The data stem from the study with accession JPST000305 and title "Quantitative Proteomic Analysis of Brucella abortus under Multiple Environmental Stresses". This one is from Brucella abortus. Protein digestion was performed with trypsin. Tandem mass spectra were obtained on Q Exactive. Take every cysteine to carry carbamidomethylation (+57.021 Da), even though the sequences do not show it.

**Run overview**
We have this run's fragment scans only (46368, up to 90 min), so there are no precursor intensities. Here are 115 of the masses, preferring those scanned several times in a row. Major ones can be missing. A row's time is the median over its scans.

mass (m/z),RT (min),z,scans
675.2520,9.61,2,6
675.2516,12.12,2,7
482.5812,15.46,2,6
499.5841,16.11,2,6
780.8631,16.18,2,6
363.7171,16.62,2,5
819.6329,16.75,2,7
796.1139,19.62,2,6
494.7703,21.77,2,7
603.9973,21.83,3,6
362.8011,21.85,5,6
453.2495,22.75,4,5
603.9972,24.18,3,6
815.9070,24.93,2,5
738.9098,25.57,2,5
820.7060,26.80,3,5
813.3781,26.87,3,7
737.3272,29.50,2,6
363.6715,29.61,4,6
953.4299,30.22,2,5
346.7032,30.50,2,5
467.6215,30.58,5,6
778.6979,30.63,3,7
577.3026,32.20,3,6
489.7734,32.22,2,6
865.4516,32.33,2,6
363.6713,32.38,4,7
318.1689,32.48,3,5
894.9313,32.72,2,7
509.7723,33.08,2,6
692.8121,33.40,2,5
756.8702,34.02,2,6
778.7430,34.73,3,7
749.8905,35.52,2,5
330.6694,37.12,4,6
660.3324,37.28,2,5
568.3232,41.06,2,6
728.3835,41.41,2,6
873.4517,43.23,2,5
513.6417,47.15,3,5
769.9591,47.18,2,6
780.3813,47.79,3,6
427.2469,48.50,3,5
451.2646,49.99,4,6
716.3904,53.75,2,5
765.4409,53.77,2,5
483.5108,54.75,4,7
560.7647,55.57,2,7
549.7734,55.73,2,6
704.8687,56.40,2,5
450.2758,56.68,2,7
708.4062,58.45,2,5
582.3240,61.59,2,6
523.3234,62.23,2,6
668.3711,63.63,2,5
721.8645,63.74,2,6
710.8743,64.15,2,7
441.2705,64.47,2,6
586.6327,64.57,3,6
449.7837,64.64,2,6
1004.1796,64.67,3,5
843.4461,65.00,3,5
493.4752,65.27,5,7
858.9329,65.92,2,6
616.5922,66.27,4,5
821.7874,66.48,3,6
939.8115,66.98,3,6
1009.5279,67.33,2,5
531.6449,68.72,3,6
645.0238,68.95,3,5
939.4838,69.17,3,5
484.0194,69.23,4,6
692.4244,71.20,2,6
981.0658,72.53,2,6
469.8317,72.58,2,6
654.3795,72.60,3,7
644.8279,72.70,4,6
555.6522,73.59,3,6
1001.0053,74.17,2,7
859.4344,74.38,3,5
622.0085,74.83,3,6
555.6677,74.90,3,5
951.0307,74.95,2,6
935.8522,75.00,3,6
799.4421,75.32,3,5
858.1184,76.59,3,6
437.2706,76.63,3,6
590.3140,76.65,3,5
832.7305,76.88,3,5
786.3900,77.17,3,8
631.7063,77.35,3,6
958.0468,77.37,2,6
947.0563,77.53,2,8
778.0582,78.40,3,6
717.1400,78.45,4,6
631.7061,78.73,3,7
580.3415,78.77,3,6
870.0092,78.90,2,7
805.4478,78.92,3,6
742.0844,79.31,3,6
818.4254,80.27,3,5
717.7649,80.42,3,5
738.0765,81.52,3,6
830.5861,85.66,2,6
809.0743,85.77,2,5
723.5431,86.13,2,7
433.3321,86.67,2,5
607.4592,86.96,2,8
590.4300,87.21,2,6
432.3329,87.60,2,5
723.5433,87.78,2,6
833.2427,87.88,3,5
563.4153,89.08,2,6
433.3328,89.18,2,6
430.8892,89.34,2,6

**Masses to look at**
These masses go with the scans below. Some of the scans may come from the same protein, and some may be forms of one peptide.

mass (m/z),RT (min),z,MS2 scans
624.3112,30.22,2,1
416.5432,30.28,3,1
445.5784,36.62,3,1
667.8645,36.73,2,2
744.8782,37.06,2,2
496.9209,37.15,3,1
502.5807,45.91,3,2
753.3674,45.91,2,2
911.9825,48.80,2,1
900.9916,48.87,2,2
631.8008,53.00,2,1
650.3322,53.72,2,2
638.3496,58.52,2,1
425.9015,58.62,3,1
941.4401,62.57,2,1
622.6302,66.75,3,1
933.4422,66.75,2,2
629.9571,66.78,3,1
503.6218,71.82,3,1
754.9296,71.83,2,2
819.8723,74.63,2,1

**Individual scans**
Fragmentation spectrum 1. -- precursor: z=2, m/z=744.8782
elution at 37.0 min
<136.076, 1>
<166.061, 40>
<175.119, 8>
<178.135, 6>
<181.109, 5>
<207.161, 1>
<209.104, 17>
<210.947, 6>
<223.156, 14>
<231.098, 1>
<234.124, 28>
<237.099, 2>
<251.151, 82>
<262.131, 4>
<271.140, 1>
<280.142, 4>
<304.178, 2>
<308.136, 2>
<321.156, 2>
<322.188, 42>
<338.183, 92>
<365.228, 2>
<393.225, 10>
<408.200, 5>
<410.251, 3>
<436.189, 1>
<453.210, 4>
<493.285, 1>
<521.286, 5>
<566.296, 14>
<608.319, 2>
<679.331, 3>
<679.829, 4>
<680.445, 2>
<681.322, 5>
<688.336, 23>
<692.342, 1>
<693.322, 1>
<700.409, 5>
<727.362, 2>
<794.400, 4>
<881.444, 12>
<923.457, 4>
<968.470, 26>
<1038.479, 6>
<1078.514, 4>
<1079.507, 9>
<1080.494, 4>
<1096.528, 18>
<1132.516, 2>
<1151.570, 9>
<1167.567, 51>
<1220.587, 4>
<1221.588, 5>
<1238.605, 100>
Suggested sequence: IHAAQSSLDIDYR
How sure: near certain
Labelled peaks: y(1) 175.119, y(2) 338.183, y(3) 453.210, y(4) 566.296, y(5) 681.322, y(6) 794.400, y(7) 881.444, y(8) 968.470, y(9) 1096.528, y(10) 1167.567, y(11) 1238.605, y(12)^2 688.336, b(2) 251.151, b(3) 322.188, b(4) 393.225, b(5) 521.286, b(6) 608.319, b(9) 923.457, b(11) 1151.570, y(2)-NH3 321.156, y(9)-H2O 1078.514, y(9)-NH3 1079.507, y(11)-H2O 1220.587, y(11)-NH3 1221.588, y(12)-H2O^2 679.331, b(3)-H2O 304.178, a(2) 223.156, a(4) 365.228, internal HA-CO 181.109, internal HA 209.104, internal AAQ 271.140, internal HAA 280.142, internal HAAQ 408.200, imm Y 136.076, y(12)-H2O^2 iso1 679.829

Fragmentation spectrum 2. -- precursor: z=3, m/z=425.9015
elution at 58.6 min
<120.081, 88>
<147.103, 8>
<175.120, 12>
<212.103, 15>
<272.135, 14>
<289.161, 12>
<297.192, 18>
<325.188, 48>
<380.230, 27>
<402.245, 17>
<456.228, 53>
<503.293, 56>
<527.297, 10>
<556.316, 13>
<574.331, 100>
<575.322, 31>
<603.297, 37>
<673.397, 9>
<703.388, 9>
Suggested sequence: PGGLMFVATINR
How sure: near certain
Labelled peaks: y(1) 175.120, y(2) 289.161, y(3) 402.245, y(4) 503.293, y(5) 574.331, y(6) 673.397, b(3) 212.103, b(4) 325.188, b(5) 456.228, b(6) 603.297, y(2)-NH3 272.135, y(5)-H2O 556.316, a(4) 297.192, imm F 120.081

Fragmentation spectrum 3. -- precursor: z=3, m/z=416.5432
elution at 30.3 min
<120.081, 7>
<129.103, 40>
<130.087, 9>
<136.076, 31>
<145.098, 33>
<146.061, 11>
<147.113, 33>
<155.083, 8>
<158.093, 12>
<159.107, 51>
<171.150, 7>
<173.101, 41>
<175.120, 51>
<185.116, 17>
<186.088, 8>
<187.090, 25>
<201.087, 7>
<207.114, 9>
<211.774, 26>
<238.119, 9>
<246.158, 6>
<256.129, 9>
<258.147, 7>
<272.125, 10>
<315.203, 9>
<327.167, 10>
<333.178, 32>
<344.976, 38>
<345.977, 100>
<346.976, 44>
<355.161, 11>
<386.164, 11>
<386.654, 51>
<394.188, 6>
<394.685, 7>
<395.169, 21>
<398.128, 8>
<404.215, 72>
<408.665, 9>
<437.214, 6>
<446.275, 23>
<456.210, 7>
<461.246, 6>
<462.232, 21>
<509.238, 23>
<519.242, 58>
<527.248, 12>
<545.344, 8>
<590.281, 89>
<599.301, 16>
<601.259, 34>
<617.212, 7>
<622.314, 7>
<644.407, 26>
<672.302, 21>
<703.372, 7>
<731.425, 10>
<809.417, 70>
Suggested sequence: ATTAEALADAGEK
How sure: near certain
Labelled peaks: y(1) 147.113, y(3) 333.178, y(4) 404.215, y(5) 519.242, y(6) 590.281, y(7) 703.372, y(1)-H2O 129.103, y(1)-NH3 130.087, y(2)-H2O 258.147, b(2)-H2O 155.083, b(3)-H2O 256.129, b(4)-H2O 327.167, b(5)-H2O 456.210, b(6)-H2O 527.248, a(2) 145.098, internal AEA 272.125

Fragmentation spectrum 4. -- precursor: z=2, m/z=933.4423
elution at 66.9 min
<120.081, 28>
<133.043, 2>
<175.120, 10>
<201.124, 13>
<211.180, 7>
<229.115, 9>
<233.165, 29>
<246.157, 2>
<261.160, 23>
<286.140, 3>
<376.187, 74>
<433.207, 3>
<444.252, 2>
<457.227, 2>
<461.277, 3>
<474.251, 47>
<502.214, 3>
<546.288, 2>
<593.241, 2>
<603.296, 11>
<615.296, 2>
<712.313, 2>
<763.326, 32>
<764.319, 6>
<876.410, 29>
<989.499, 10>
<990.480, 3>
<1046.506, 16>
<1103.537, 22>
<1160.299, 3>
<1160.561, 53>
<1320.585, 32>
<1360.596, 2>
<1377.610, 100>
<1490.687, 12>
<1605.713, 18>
Suggested sequence: FLDIGCGGGLLCEPMAR
How sure: near certain
Labelled peaks: y(1) 175.120, y(2) 246.157, y(4) 474.251, y(5) 603.296, y(6) 763.326, y(7) 876.410, y(8) 989.499, y(9) 1046.506, y(11) 1160.561, y(12) 1320.585, y(13) 1377.610, y(14) 1490.687, y(15) 1605.713, b(2) 261.160, b(3) 376.187, b(5) 546.288, b(10) 990.480, b(11) 1103.537, y(4)-NH3 457.227, y(13)-NH3 1360.596, a(2) 233.165, internal DIG 286.140, imm F 120.081, imm C(cam) 133.043

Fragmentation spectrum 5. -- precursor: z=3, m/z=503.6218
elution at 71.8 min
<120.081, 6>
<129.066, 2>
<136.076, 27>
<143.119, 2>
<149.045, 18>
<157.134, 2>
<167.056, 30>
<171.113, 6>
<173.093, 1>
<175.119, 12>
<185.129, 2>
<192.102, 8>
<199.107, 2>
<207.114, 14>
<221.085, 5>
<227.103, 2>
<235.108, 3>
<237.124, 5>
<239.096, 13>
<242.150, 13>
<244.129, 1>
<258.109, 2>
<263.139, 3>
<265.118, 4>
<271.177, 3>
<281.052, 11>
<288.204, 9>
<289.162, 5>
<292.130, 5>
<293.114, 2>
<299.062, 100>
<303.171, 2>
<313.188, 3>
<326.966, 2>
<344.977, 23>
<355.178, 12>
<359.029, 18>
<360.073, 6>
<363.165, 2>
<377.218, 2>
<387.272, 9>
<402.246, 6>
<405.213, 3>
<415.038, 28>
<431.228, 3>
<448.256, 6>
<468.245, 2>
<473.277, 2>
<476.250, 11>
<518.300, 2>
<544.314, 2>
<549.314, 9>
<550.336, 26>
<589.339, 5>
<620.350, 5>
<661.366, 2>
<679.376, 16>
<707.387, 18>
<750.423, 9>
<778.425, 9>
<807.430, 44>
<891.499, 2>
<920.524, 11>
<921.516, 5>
Suggested sequence: AYGLAIIGAEYVLR
How sure: near certain
Labelled peaks: y(1) 175.119, y(2) 288.204, y(3) 387.272, y(4) 550.336, y(5) 679.376, y(6) 750.423, y(7) 807.430, y(8) 920.524, b(2) 235.108, b(3) 292.130, b(4) 405.213, b(5) 476.250, b(6) 589.339, y(2)-NH3 271.177, y(5)-H2O 661.366, y(10)-NH3^2 544.314, a(2) 207.114, a(4) 377.218, a(5) 448.256, internal GLA 242.150, internal GAE 258.109, imm Y 136.076
Likely also present: YTPEQIASAFLNR [z=3] - b(2) 265.118, y(2) 289.162, y(3) 402.246, y(4) 549.314, y(5) 620.350, y(6) 707.387, y(7) 778.425

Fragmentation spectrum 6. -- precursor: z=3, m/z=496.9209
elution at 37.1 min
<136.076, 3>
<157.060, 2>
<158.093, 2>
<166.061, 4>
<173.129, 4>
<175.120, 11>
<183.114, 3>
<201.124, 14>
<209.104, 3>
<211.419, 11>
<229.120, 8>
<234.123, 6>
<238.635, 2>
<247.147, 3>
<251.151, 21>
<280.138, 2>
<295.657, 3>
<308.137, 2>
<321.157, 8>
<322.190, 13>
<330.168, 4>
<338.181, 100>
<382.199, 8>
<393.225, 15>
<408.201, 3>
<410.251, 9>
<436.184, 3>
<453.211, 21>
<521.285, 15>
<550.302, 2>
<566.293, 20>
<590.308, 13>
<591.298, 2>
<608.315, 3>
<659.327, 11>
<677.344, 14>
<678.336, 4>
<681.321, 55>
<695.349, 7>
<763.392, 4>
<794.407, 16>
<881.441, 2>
Same neutral mass as scan 1, in a different charge state and at about the same time. Recurring here: that scan's b(6), y(1), y(2), y(3), y(4), y(5), y(6) and y(7).
Suggested sequence: IHAAQSSLDIDYR
How sure: near certain
Labelled peaks: y(1) 175.120, y(2) 338.181, y(3) 453.211, y(4) 566.293, y(5) 681.321, y(6) 794.407, y(7) 881.441, b(2) 251.151, b(3) 322.190, b(4) 393.225, b(5) 521.285, b(6) 608.315, b(7) 695.349, y(1)-NH3 158.093, y(2)-NH3 321.157, y(3)-NH3 436.184, b(6)-H2O 590.308, b(6)-NH3 591.298, b(6)-H2O^2 295.657, b(7)-H2O 677.344, internal SL-CO 173.129, internal SL-H2O 183.114, internal SL 201.124, internal HA 209.104, internal LD 229.120, internal HAAQ 408.201, imm Y 136.076

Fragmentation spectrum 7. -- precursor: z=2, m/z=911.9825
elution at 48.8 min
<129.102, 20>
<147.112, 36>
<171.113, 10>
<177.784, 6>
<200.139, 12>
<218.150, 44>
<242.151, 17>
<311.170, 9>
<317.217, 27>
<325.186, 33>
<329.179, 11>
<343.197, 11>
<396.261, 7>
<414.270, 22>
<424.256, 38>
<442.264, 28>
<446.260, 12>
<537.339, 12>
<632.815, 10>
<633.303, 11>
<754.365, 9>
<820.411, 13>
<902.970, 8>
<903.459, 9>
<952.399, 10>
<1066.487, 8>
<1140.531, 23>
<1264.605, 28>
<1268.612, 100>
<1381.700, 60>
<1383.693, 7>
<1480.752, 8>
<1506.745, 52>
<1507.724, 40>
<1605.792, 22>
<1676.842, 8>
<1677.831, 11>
Suggested sequence: LGATVIGADASATNIEVAK plus a sodium ion in place of a proton (+21.982 Da), site not determined
How sure: very likely
Labelled peaks: y(1) 147.112, y(2) 218.150, y(3) 317.217, y(4) 446.260, y(11) 1140.531, y(13) 1268.612, y(14) 1381.700, y(15) 1480.752, b(2) 171.113, b(3) 242.151, b(4) 343.197, b(5) 442.264, b(9) 820.411, b(14) 1264.605, b(16) 1506.745, b(17) 1605.792, b(18) 1676.842, y(1)-H2O 129.102, y(2)-H2O 200.139, b(4)-H2O 325.186, b(5)-H2O 424.256, b(6)-H2O 537.339, a(5) 414.270, prec-H2O^2 902.970, prec-NH3^2 903.459, internal TNI-H2O 311.170, internal TNI 329.179, b(18) iso1 1677.831

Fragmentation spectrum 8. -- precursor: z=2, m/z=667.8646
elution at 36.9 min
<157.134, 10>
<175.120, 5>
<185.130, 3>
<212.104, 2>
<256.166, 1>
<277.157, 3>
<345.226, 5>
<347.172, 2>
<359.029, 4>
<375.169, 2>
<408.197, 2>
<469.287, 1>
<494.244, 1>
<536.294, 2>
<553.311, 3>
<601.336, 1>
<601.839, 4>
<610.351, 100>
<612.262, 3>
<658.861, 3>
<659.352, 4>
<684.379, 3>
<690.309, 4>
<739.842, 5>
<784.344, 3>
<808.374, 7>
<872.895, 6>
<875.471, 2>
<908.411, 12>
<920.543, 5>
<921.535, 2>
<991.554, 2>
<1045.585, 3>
Suggested sequence: DPNAPRPLEGLR
How sure: very likely
Labelled peaks: y(1) 175.120, y(3) 345.226, y(8)^2 469.287, y(11)^2 610.351, y(8)-NH3 920.543, y(9)-NH3 991.554, y(10)-NH3^2 553.311, y(11)-H2O^2 601.336, y(11)-NH3^2 601.839, prec-H2O^2 658.861, prec-NH3^2 659.352, internal PN 212.104, internal PNAPR 536.294

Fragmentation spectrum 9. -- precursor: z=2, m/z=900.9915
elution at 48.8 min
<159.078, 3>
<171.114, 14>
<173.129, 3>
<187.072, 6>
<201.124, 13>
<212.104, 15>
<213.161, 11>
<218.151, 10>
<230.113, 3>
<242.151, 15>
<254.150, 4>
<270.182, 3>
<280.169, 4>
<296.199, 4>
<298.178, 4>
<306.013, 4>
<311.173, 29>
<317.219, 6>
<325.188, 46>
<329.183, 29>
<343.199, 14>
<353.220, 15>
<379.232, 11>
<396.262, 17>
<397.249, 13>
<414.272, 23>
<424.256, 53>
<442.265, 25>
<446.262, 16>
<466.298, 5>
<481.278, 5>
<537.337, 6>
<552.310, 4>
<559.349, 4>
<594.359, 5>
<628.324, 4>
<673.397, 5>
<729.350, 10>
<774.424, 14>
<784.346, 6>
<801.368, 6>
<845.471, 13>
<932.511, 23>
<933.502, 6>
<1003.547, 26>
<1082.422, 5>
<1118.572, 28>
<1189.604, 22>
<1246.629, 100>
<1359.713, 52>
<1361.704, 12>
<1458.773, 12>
Against scan 7, this peptide measures about 21.98 Da lighter. Recurring here: scan 7's b(2), b(3), b(4), b(5), y(2), y(3) and y(4). Moved by the same mass: that scan's y(11) to 1118.572, y(13) to 1246.629, y(14) to 1359.713, y(15) to 1458.773.
Suggested sequence: LGATVIGADASATNIEVAK
How sure: near certain
Labelled peaks: y(2) 218.151, y(3) 317.219, y(4) 446.262, y(5) 559.349, y(6) 673.397, y(7) 774.424, y(8) 845.471, y(9) 932.511, y(10) 1003.547, y(11) 1118.572, y(12) 1189.604, y(13) 1246.629, y(14) 1359.713, y(15) 1458.773, b(2) 171.114, b(3) 242.151, b(4) 343.199, b(5) 442.265, y(2)-NH3 201.124, b(4)-H2O 325.188, b(5)-H2O 424.256, b(6)-H2O 537.337, b(7)-H2O 594.359, a(5) 414.272, internal AS 159.078, internal AD 187.072, internal GAT-H2O 212.104, internal VI 213.161, internal GAT 230.113, internal VIG 270.182, internal TNI-H2O 311.173, internal TNI 329.183

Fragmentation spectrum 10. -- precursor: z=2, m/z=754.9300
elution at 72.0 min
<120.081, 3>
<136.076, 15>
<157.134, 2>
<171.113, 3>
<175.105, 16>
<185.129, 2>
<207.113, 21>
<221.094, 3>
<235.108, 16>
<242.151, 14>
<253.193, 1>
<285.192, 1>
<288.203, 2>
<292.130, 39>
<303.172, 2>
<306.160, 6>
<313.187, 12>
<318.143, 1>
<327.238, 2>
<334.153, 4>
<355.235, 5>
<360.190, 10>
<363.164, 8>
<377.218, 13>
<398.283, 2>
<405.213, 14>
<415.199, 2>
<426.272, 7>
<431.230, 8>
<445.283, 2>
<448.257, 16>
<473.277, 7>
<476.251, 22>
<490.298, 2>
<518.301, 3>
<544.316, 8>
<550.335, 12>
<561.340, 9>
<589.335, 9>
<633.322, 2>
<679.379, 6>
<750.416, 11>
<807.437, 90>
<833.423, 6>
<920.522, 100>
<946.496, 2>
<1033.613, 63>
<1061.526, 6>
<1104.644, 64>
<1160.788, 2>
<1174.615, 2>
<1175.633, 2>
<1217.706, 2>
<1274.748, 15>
The same neutral mass as scan 5, in a different charge state and at about the same time. The peaks in common include that scan's b(5), b(6), y(2), y(4), y(5), y(6), y(7) and y(8).
Suggested sequence: AYGLAIIGAEYVLR
How sure: near certain
Labelled peaks: y(2) 288.203, y(4) 550.335, y(5) 679.379, y(6) 750.416, y(7) 807.437, y(8) 920.522, y(9) 1033.613, y(10) 1104.644, y(12) 1274.748, b(2) 235.108, b(3) 292.130, b(4) 405.213, b(5) 476.251, b(6) 589.335, y(10)-NH3^2 544.316, a(2) 207.113, a(4) 377.218, a(5) 448.257, a(6) 561.340, internal LA-CO 157.134, internal GL 171.113, internal LA 185.129, internal YG 221.094, internal GLA 242.151, internal GLAI 355.235, imm Y 136.076

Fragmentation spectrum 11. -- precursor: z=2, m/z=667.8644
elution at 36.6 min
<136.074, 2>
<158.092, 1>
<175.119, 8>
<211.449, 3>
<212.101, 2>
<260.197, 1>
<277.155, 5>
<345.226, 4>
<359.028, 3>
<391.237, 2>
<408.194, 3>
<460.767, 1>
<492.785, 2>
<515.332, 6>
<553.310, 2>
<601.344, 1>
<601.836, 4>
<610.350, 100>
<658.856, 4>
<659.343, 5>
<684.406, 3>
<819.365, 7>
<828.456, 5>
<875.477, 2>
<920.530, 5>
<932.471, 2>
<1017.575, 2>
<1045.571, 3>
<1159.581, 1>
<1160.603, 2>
The same precursor as scan 8 and at about the same time. The peaks in common include that scan's y(1), y(3) and y(11)^2.
Suggested sequence: DPNAPRPLEGLR
How sure: very likely
Labelled peaks: y(1) 175.119, y(3) 345.226, y(6) 684.406, y(11)^2 610.350, b(11) 1160.603, y(1)-NH3 158.092, y(8)-NH3 920.530, y(8)-NH3^2 460.767, y(10)-NH3^2 553.310, y(11)-H2O^2 601.344, y(11)-NH3^2 601.836, prec-H2O^2 658.856, internal PN 212.101
Likely also present: YGERPTDILNR [z=2] - y(4) 515.332, b(7) 819.365, y(7) 828.456, b(10) 1159.581

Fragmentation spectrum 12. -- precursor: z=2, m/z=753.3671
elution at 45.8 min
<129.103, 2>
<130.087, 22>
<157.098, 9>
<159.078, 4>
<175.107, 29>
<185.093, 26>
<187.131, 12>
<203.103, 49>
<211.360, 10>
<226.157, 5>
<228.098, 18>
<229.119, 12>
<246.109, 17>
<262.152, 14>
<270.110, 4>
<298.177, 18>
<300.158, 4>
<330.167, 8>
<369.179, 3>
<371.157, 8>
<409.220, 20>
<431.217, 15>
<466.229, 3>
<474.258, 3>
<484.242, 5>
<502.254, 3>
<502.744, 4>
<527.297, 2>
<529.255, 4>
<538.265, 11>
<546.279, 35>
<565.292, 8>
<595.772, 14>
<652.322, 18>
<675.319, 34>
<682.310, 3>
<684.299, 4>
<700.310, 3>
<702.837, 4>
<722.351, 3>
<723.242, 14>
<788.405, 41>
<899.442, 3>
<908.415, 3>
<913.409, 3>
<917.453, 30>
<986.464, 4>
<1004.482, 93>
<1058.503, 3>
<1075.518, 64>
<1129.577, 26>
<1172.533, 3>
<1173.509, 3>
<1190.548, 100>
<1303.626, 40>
Suggested sequence: TTIDASEIEHFSR
How sure: near certain
Labelled peaks: y(2) 262.152, y(3) 409.220, y(4) 546.279, y(5) 675.319, y(6) 788.405, y(7) 917.453, y(8) 1004.482, y(8)^2 502.744, y(9) 1075.518, y(9)^2 538.265, y(10) 1190.548, y(10)^2 595.772, y(11) 1303.626, y(11)^2 652.322, y(12)^2 702.837, b(2) 203.103, b(4) 431.217, b(5) 502.254, y(4)-NH3 529.255, y(7)-H2O 899.442, y(8)-H2O 986.464, y(9)-NH3 1058.503, y(10)-H2O 1172.533, y(10)-NH3 1173.509, b(2)-H2O 185.093, b(3)-H2O 298.177, b(5)-H2O 484.242, b(7)-H2O 700.310, a(2) 175.107, a(5) 474.258, internal AS 159.078, internal ID 229.119, internal IDA 300.158, internal TID 330.167

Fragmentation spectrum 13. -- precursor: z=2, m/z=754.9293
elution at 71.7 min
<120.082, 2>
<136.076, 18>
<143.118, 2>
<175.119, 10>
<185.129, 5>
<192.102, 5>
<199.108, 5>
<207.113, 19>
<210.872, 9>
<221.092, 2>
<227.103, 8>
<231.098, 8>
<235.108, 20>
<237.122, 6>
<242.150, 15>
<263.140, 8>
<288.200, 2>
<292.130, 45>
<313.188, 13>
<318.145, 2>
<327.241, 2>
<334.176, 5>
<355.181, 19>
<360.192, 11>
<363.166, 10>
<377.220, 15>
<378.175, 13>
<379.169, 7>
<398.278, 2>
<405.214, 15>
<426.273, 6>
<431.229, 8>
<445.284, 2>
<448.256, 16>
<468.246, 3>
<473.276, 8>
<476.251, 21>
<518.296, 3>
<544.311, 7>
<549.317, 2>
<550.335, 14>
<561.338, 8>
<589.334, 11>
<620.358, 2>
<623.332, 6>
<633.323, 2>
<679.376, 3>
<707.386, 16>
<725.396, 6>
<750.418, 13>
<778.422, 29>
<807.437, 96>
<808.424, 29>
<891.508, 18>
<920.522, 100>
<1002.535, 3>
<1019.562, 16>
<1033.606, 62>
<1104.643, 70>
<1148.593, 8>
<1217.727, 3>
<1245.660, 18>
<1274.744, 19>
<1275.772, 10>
The same neutral mass as scan 5, at another charge and at about the same time. Recurring here: that scan's b(6), y(1), y(2), y(4), y(5), y(6), y(7) and y(8).
Suggested sequence: AYGLAIIGAEYVLR
How sure: near certain
Labelled peaks: y(1) 175.119, y(2) 288.200, y(4) 550.335, y(5) 679.376, y(6) 750.418, y(7) 807.437, y(8) 920.522, y(9) 1033.606, y(10) 1104.643, y(11) 1217.727, y(12) 1274.744, b(2) 235.108, b(3) 292.130, b(4) 405.214, b(5) 476.251, b(6) 589.334, y(10)-NH3^2 544.311, a(2) 207.113, a(4) 377.220, a(5) 448.256, a(6) 561.338, internal LA 185.129, internal YG 221.092, internal GLA 242.150, internal YV 263.140, internal YGL 334.176, imm Y 136.076

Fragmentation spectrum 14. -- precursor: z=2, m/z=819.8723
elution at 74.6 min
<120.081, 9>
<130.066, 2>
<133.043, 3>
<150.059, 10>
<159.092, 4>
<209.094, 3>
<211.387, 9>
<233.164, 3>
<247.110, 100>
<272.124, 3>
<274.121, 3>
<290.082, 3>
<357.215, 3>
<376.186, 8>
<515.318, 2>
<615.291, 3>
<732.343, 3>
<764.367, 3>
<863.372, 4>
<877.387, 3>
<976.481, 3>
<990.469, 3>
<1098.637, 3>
Against scan 4, the neutral mass is about 227.14 Da lighter. The peaks in common include that scan's b(3) and b(10). Moved by the same mass: scan 4's y(4) to 247.110 (y(2) here).
Suggested sequence: FLDIGCGGGLLCEPM
How sure: very likely
Labelled peaks: y(1) 150.059, y(2) 247.110, b(3) 376.186, b(9) 877.387, b(10) 990.469, a(2) 233.164, internal LC 274.121, internal CE 290.082, imm F 120.081, imm C(cam) 133.043

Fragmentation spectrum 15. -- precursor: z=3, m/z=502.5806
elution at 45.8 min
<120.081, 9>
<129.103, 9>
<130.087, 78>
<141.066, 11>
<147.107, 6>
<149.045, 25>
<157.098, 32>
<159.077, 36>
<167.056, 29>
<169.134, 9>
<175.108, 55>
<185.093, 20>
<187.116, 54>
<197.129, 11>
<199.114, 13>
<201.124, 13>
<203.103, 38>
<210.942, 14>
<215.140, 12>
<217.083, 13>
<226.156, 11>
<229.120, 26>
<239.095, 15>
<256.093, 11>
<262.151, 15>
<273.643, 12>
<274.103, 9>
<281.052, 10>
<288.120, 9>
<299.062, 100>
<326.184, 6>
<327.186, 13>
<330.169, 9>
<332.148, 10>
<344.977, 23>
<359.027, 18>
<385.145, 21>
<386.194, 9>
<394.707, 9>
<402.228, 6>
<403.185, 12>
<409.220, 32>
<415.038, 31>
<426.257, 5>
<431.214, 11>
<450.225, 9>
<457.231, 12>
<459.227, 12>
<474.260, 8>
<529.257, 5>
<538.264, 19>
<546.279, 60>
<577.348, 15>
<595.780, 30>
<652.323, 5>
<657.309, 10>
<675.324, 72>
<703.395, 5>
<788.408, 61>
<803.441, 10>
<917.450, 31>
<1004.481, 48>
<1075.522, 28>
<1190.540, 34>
The same neutral mass as scan 12, in a different charge state and at about the same time. Recurring here: that scan's y(6), y(7), y(8), y(9), y(9)^2, y(10), y(10)^2 and y(11)^2.
Suggested sequence: TTIDASEIEHFSR
How sure: near certain
Labelled peaks: y(2) 262.151, y(3) 409.220, y(4) 546.279, y(4)^2 273.643, y(5) 675.324, y(6) 788.408, y(6)^2 394.707, y(7) 917.450, y(7)^2 459.227, y(8) 1004.481, y(9) 1075.522, y(9)^2 538.264, y(10) 1190.540, y(10)^2 595.780, y(11)^2 652.323, b(2) 203.103, b(4) 431.214, y(4)-NH3 529.257, y(5)-H2O 657.309, y(6)-NH3^2 386.194, y(7)-H2O^2 450.225, b(2)-H2O 185.093, a(2) 175.108, internal AS-H2O 141.066, internal AS 159.077, internal TI-H2O 197.129, internal ID-CO 201.124, internal TI 215.140, internal SE 217.083, internal ID 229.120, internal DAS-H2O 256.093, internal DAS 274.103, internal ASE 288.120, internal TID 330.169, imm F 120.081

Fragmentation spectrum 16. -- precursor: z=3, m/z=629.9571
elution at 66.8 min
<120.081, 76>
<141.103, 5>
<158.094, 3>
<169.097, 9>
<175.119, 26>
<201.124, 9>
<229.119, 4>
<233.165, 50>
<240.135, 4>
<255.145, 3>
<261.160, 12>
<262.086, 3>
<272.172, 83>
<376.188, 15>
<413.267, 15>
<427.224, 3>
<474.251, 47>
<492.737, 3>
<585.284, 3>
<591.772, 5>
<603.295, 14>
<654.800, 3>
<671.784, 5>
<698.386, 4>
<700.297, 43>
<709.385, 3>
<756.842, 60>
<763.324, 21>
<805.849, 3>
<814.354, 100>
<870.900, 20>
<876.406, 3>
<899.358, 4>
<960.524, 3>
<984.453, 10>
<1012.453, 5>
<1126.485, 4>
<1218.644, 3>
Suggested sequence: no confident match

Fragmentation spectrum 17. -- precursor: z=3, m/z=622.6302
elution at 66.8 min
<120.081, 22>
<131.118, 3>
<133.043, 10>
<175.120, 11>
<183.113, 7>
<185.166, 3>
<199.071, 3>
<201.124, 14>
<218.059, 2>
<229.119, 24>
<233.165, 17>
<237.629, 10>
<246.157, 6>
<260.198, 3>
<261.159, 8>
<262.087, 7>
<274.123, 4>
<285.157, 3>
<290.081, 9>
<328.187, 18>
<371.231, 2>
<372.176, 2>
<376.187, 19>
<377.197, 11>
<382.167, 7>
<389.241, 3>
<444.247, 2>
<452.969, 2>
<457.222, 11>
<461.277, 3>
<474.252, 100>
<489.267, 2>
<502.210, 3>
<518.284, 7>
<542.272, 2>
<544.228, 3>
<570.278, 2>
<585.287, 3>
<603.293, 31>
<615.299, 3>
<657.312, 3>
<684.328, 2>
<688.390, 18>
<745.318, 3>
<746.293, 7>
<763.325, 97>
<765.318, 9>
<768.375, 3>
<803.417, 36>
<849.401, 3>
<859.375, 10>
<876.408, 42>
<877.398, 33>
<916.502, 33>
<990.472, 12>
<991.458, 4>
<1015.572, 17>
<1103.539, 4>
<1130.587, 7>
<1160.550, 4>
Same neutral mass as scan 4, in a different charge state and at about the same time. The peaks in common include scan 4's b(10), y(1), y(2), y(4), y(5), y(6), y(7) and y(11).
Suggested sequence: FLDIGCGGGLLCEPMAR
How sure: near certain
Labelled peaks: y(1) 175.120, y(2) 246.157, y(3) 377.197, y(4) 474.252, y(4)^2 237.629, y(5) 603.293, y(6) 763.325, y(6)^2 382.167, y(7) 876.408, y(11) 1160.550, b(2) 261.159, b(3) 376.187, b(4) 489.267, b(9) 877.398, b(10) 990.472, y(4)-NH3 457.222, y(4)-NH3^2 229.119, y(5)-H2O 585.287, y(6)-H2O 745.318, y(6)-NH3 746.293, b(9)-H2O 859.375, a(2) 233.165, a(4) 461.277, internal GC 218.059, internal CE-CO 262.087, internal LC 274.123, internal GGGL 285.157, internal CE 290.081, imm F 120.081, imm C(cam) 133.043

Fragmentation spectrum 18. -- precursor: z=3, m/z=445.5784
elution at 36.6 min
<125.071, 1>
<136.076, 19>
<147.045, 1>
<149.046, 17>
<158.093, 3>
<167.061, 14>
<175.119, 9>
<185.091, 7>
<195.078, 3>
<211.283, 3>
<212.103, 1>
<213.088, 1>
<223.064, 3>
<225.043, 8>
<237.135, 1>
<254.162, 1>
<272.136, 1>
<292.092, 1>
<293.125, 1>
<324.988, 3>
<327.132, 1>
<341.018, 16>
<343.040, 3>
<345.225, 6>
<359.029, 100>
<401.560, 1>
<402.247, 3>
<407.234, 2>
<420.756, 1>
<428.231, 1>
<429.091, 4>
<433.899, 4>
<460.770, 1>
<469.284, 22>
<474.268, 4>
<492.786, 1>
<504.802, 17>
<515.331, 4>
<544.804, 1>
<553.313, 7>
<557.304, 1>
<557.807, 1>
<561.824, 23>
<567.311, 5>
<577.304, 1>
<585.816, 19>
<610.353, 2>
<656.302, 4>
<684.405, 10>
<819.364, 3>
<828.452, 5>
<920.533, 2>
The same neutral mass as scan 11, at another charge and at about the same time. The peaks in common include scan 11's y(1), y(3), y(6) and y(11)^2.
Suggested sequence: DPNAPRPLEGLR
How sure: near certain
Labelled peaks: y(1) 175.119, y(3) 345.225, y(4) 474.268, y(6) 684.405, y(7)^2 420.756, y(8)^2 469.284, y(9)^2 504.802, y(10)^2 561.824, y(11)^2 610.353, y(11)^3 407.234, b(2) 213.088, b(3) 327.132, y(1)-NH3 158.093, y(8)-NH3 920.533, y(8)-NH3^2 460.770, y(10)-NH3^2 553.313, b(2)-H2O 195.078, a(2) 185.091

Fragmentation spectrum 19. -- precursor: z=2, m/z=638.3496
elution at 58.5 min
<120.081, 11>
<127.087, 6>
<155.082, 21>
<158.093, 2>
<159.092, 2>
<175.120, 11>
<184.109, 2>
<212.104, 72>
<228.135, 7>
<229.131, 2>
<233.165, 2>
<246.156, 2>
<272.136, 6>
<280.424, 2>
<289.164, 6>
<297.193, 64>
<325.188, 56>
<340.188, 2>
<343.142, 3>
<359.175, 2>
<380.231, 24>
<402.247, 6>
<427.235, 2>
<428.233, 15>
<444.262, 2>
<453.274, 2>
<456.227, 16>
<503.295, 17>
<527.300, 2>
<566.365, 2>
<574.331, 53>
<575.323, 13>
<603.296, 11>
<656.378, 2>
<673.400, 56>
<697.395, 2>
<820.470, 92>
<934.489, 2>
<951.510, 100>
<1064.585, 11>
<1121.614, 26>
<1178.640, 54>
Same neutral mass as scan 2, at another charge and at about the same time. Recurring here: that scan's b(5), b(6), y(1), y(2), y(3), y(4), y(5) and y(6).
Suggested sequence: PGGLMFVATINR
How sure: near certain
Labelled peaks: y(1) 175.120, y(2) 289.164, y(3) 402.247, y(4) 503.295, y(5) 574.331, y(6) 673.400, y(7) 820.470, y(8) 951.510, y(9) 1064.585, y(10) 1121.614, y(11) 1178.640, b(2) 155.082, b(3) 212.104, b(4) 325.188, b(5) 456.227, b(6) 603.296, y(1)-NH3 158.093, y(2)-NH3 272.136, y(6)-NH3 656.378, y(8)-NH3 934.489, a(2) 127.087, a(3) 184.109, a(4) 297.193, a(5) 428.233, internal IN 228.135, internal GGLM 359.175, imm F 120.081

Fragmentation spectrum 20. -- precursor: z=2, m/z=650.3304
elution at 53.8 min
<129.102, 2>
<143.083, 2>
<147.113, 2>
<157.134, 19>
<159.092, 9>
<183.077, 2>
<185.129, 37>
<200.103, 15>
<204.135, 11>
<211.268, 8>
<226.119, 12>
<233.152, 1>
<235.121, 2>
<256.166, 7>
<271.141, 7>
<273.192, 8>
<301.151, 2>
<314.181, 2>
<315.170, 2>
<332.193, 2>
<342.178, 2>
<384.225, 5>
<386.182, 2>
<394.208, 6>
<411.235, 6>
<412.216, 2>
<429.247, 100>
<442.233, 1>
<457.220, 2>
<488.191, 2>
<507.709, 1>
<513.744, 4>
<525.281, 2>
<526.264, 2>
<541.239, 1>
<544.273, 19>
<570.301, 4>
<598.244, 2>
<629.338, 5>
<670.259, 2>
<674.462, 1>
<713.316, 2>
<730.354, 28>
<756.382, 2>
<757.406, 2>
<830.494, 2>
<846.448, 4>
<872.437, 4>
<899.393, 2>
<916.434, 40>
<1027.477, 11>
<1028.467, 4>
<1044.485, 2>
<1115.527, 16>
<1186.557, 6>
Suggested sequence: IAAQWWDPQGK
How sure: near certain
Labelled peaks: y(1) 147.113, y(2) 204.135, y(3) 332.193, y(4) 429.247, y(5) 544.273, y(6) 730.354, y(7) 916.434, y(8) 1044.485, y(9) 1115.527, y(10) 1186.557, b(2) 185.129, b(3) 256.166, b(4) 384.225, b(5) 570.301, b(6) 756.382, y(1)-H2O 129.102, y(3)-H2O 314.181, y(3)-NH3 315.170, y(4)-H2O 411.235, y(4)-NH3 412.216, y(5)-H2O 526.264, y(8)-H2O^2 513.744, a(2) 157.134, internal AA 143.083, internal AQ 200.103, internal PQ 226.119, internal AAQ 271.141, internal AQW 386.182, internal AAQW 457.220, internal WWD 488.191, imm W 159.092

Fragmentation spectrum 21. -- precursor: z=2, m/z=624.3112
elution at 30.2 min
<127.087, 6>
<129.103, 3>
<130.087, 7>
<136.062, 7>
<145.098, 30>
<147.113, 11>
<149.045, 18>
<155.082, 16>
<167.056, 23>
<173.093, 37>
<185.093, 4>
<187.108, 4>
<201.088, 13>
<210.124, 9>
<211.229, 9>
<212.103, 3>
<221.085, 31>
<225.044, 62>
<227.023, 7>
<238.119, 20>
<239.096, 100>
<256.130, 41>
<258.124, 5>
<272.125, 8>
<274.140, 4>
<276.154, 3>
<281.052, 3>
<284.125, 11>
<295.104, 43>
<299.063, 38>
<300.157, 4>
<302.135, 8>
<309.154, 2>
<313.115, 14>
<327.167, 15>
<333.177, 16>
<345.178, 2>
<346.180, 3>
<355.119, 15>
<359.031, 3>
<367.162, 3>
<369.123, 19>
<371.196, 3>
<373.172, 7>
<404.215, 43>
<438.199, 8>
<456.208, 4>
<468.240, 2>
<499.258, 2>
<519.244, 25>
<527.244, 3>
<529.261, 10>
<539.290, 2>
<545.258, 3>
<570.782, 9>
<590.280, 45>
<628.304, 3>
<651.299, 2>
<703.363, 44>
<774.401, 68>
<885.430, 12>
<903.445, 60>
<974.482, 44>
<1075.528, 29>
Same neutral mass as scan 3, in a different charge state and at about the same time. The peaks in common include scan 3's y(1), y(3), y(4), y(5), y(6) and y(7).
Suggested sequence: ATTAEALADAGEK
How sure: near certain
Labelled peaks: y(1) 147.113, y(2) 276.154, y(3) 333.177, y(4) 404.215, y(5) 519.244, y(6) 590.280, y(7) 703.363, y(8) 774.401, y(9) 903.445, y(10) 974.482, y(11) 1075.528, b(2) 173.093, b(3) 274.140, b(4) 345.178, b(6) 545.258, y(1)-H2O 129.103, y(1)-NH3 130.087, y(9)-H2O 885.430, y(11)-H2O^2 529.261, b(2)-H2O 155.082, b(3)-H2O 256.130, b(4)-H2O 327.167, b(5)-H2O 456.208, b(6)-H2O 527.244, a(2) 145.098, internal AE 201.088, internal AEA 272.125, internal TAE-H2O 284.125, internal LAD 300.157, internal TAE 302.135, internal ALAD 371.196, internal TAEA 373.172

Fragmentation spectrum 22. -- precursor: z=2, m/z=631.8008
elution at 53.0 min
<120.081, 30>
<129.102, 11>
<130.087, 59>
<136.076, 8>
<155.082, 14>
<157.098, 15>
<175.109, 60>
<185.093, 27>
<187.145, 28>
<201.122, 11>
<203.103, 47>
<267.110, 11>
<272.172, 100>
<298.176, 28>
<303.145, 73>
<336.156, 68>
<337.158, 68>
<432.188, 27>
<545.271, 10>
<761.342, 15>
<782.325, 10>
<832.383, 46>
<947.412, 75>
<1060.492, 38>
Against scan 12, the neutral mass is about 243.13 Da lighter. Recurring here: scan 12's b(2). Shifted by that mass: scan 12's y(4) to 303.145 (y(2) here), y(5) to 432.188 (y(3) here), y(6) to 545.271 (y(4) here), y(8) to 761.342 (y(6) here), y(9) to 832.383 (y(7) here).
Suggested sequence: TTIDASEIEHF
How sure: near certain
Labelled peaks: y(2) 303.145, y(3) 432.188, y(4) 545.271, y(6) 761.342, y(7) 832.383, y(8) 947.412, y(9) 1060.492, b(2) 203.103, b(2)-H2O 185.093, b(3)-H2O 298.176, a(2) 175.109, internal EH 267.110, imm F 120.081

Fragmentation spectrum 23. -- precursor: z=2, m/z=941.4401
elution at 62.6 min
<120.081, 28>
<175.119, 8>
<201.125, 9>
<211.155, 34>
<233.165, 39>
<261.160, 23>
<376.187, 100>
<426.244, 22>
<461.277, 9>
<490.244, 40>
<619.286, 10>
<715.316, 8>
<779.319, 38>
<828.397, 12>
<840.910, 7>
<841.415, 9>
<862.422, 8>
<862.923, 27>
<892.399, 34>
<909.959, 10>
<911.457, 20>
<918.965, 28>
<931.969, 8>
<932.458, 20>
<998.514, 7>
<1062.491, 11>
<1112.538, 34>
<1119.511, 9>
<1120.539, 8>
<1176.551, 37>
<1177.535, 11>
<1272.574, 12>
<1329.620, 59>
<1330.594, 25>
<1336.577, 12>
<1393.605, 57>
Compared with scan 4, this peptide measures about 16.00 Da heavier. Shared peaks include that scan's b(2), b(3) and y(1). Shifted by that mass: scan 4's y(4) to 490.244, y(5) to 619.286, y(6) to 779.319, y(7) to 892.399, y(11) to 1176.551.
Suggested sequence: FLDIGCGGGLLCEPM[+15.9949]AR
How sure: near certain
Labelled peaks: y(1) 175.119, y(4) 490.244, y(5) 619.286, y(6) 779.319, y(7) 892.399, y(11) 1176.551, y(12) 1336.577, y(13) 1393.605, b(2) 261.160, b(3) 376.187, y(4)-CH4SO 426.244, y(6)-CH4SO 715.316, y(7)-CH4SO 828.397, y(9)-CH4SO 998.514, y(12)-CH4SO 1272.574, a(2) 233.165, imm F 120.081

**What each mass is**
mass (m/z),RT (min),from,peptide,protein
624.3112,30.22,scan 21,ATTAEALADAGEK,ubiG
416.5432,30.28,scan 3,ATTAEALADAGEK,ubiG
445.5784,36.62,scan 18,DPNAPRPLEGLR,ubiG
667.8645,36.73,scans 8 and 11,DPNAPRPLEGLR,ubiG
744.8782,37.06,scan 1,IHAAQSSLDIDYR,ubiG
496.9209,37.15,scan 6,IHAAQSSLDIDYR,ubiG
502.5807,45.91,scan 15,TTIDASEIEHFSR,ubiG
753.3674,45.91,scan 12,TTIDASEIEHFSR,ubiG
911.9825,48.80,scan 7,LGATVIGADASATNIEVAK + a sodium ion in place of a proton (+21.982 Da) (site open),ubiG
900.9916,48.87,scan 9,LGATVIGADASATNIEVAK,ubiG
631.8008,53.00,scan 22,TTIDASEIEHF,ubiG
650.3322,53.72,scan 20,IAAQWWDPQGK,ubiG
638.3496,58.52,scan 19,PGGLMFVATINR,ubiG
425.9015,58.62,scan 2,PGGLMFVATINR,ubiG
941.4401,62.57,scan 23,FLDIGCGGGLLCEPM[+15.9949]AR,ubiG
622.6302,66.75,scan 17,FLDIGCGGGLLCEPMAR,ubiG
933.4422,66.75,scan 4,FLDIGCGGGLLCEPMAR,ubiG
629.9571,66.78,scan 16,not assigned,-
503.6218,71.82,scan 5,AYGLAIIGAEYVLR,ubiG
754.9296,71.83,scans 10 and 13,AYGLAIIGAEYVLR,ubiG
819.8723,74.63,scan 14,FLDIGCGGGLLCEPM,ubiG

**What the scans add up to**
- Scans 1, 2, 3, 4, 5, 6, 7, 8, 9, 10, 11, 12, 13, 14, 15, 17, 18, 19, 20, 21, 22 and 23: 11 peptides of Ubiquinone biosynthesis O-methyltransferase (ubiG, Q2YLN5). These scans cover residues 7-30, 56-129, 158-169 and 173-186 of its 248 residues.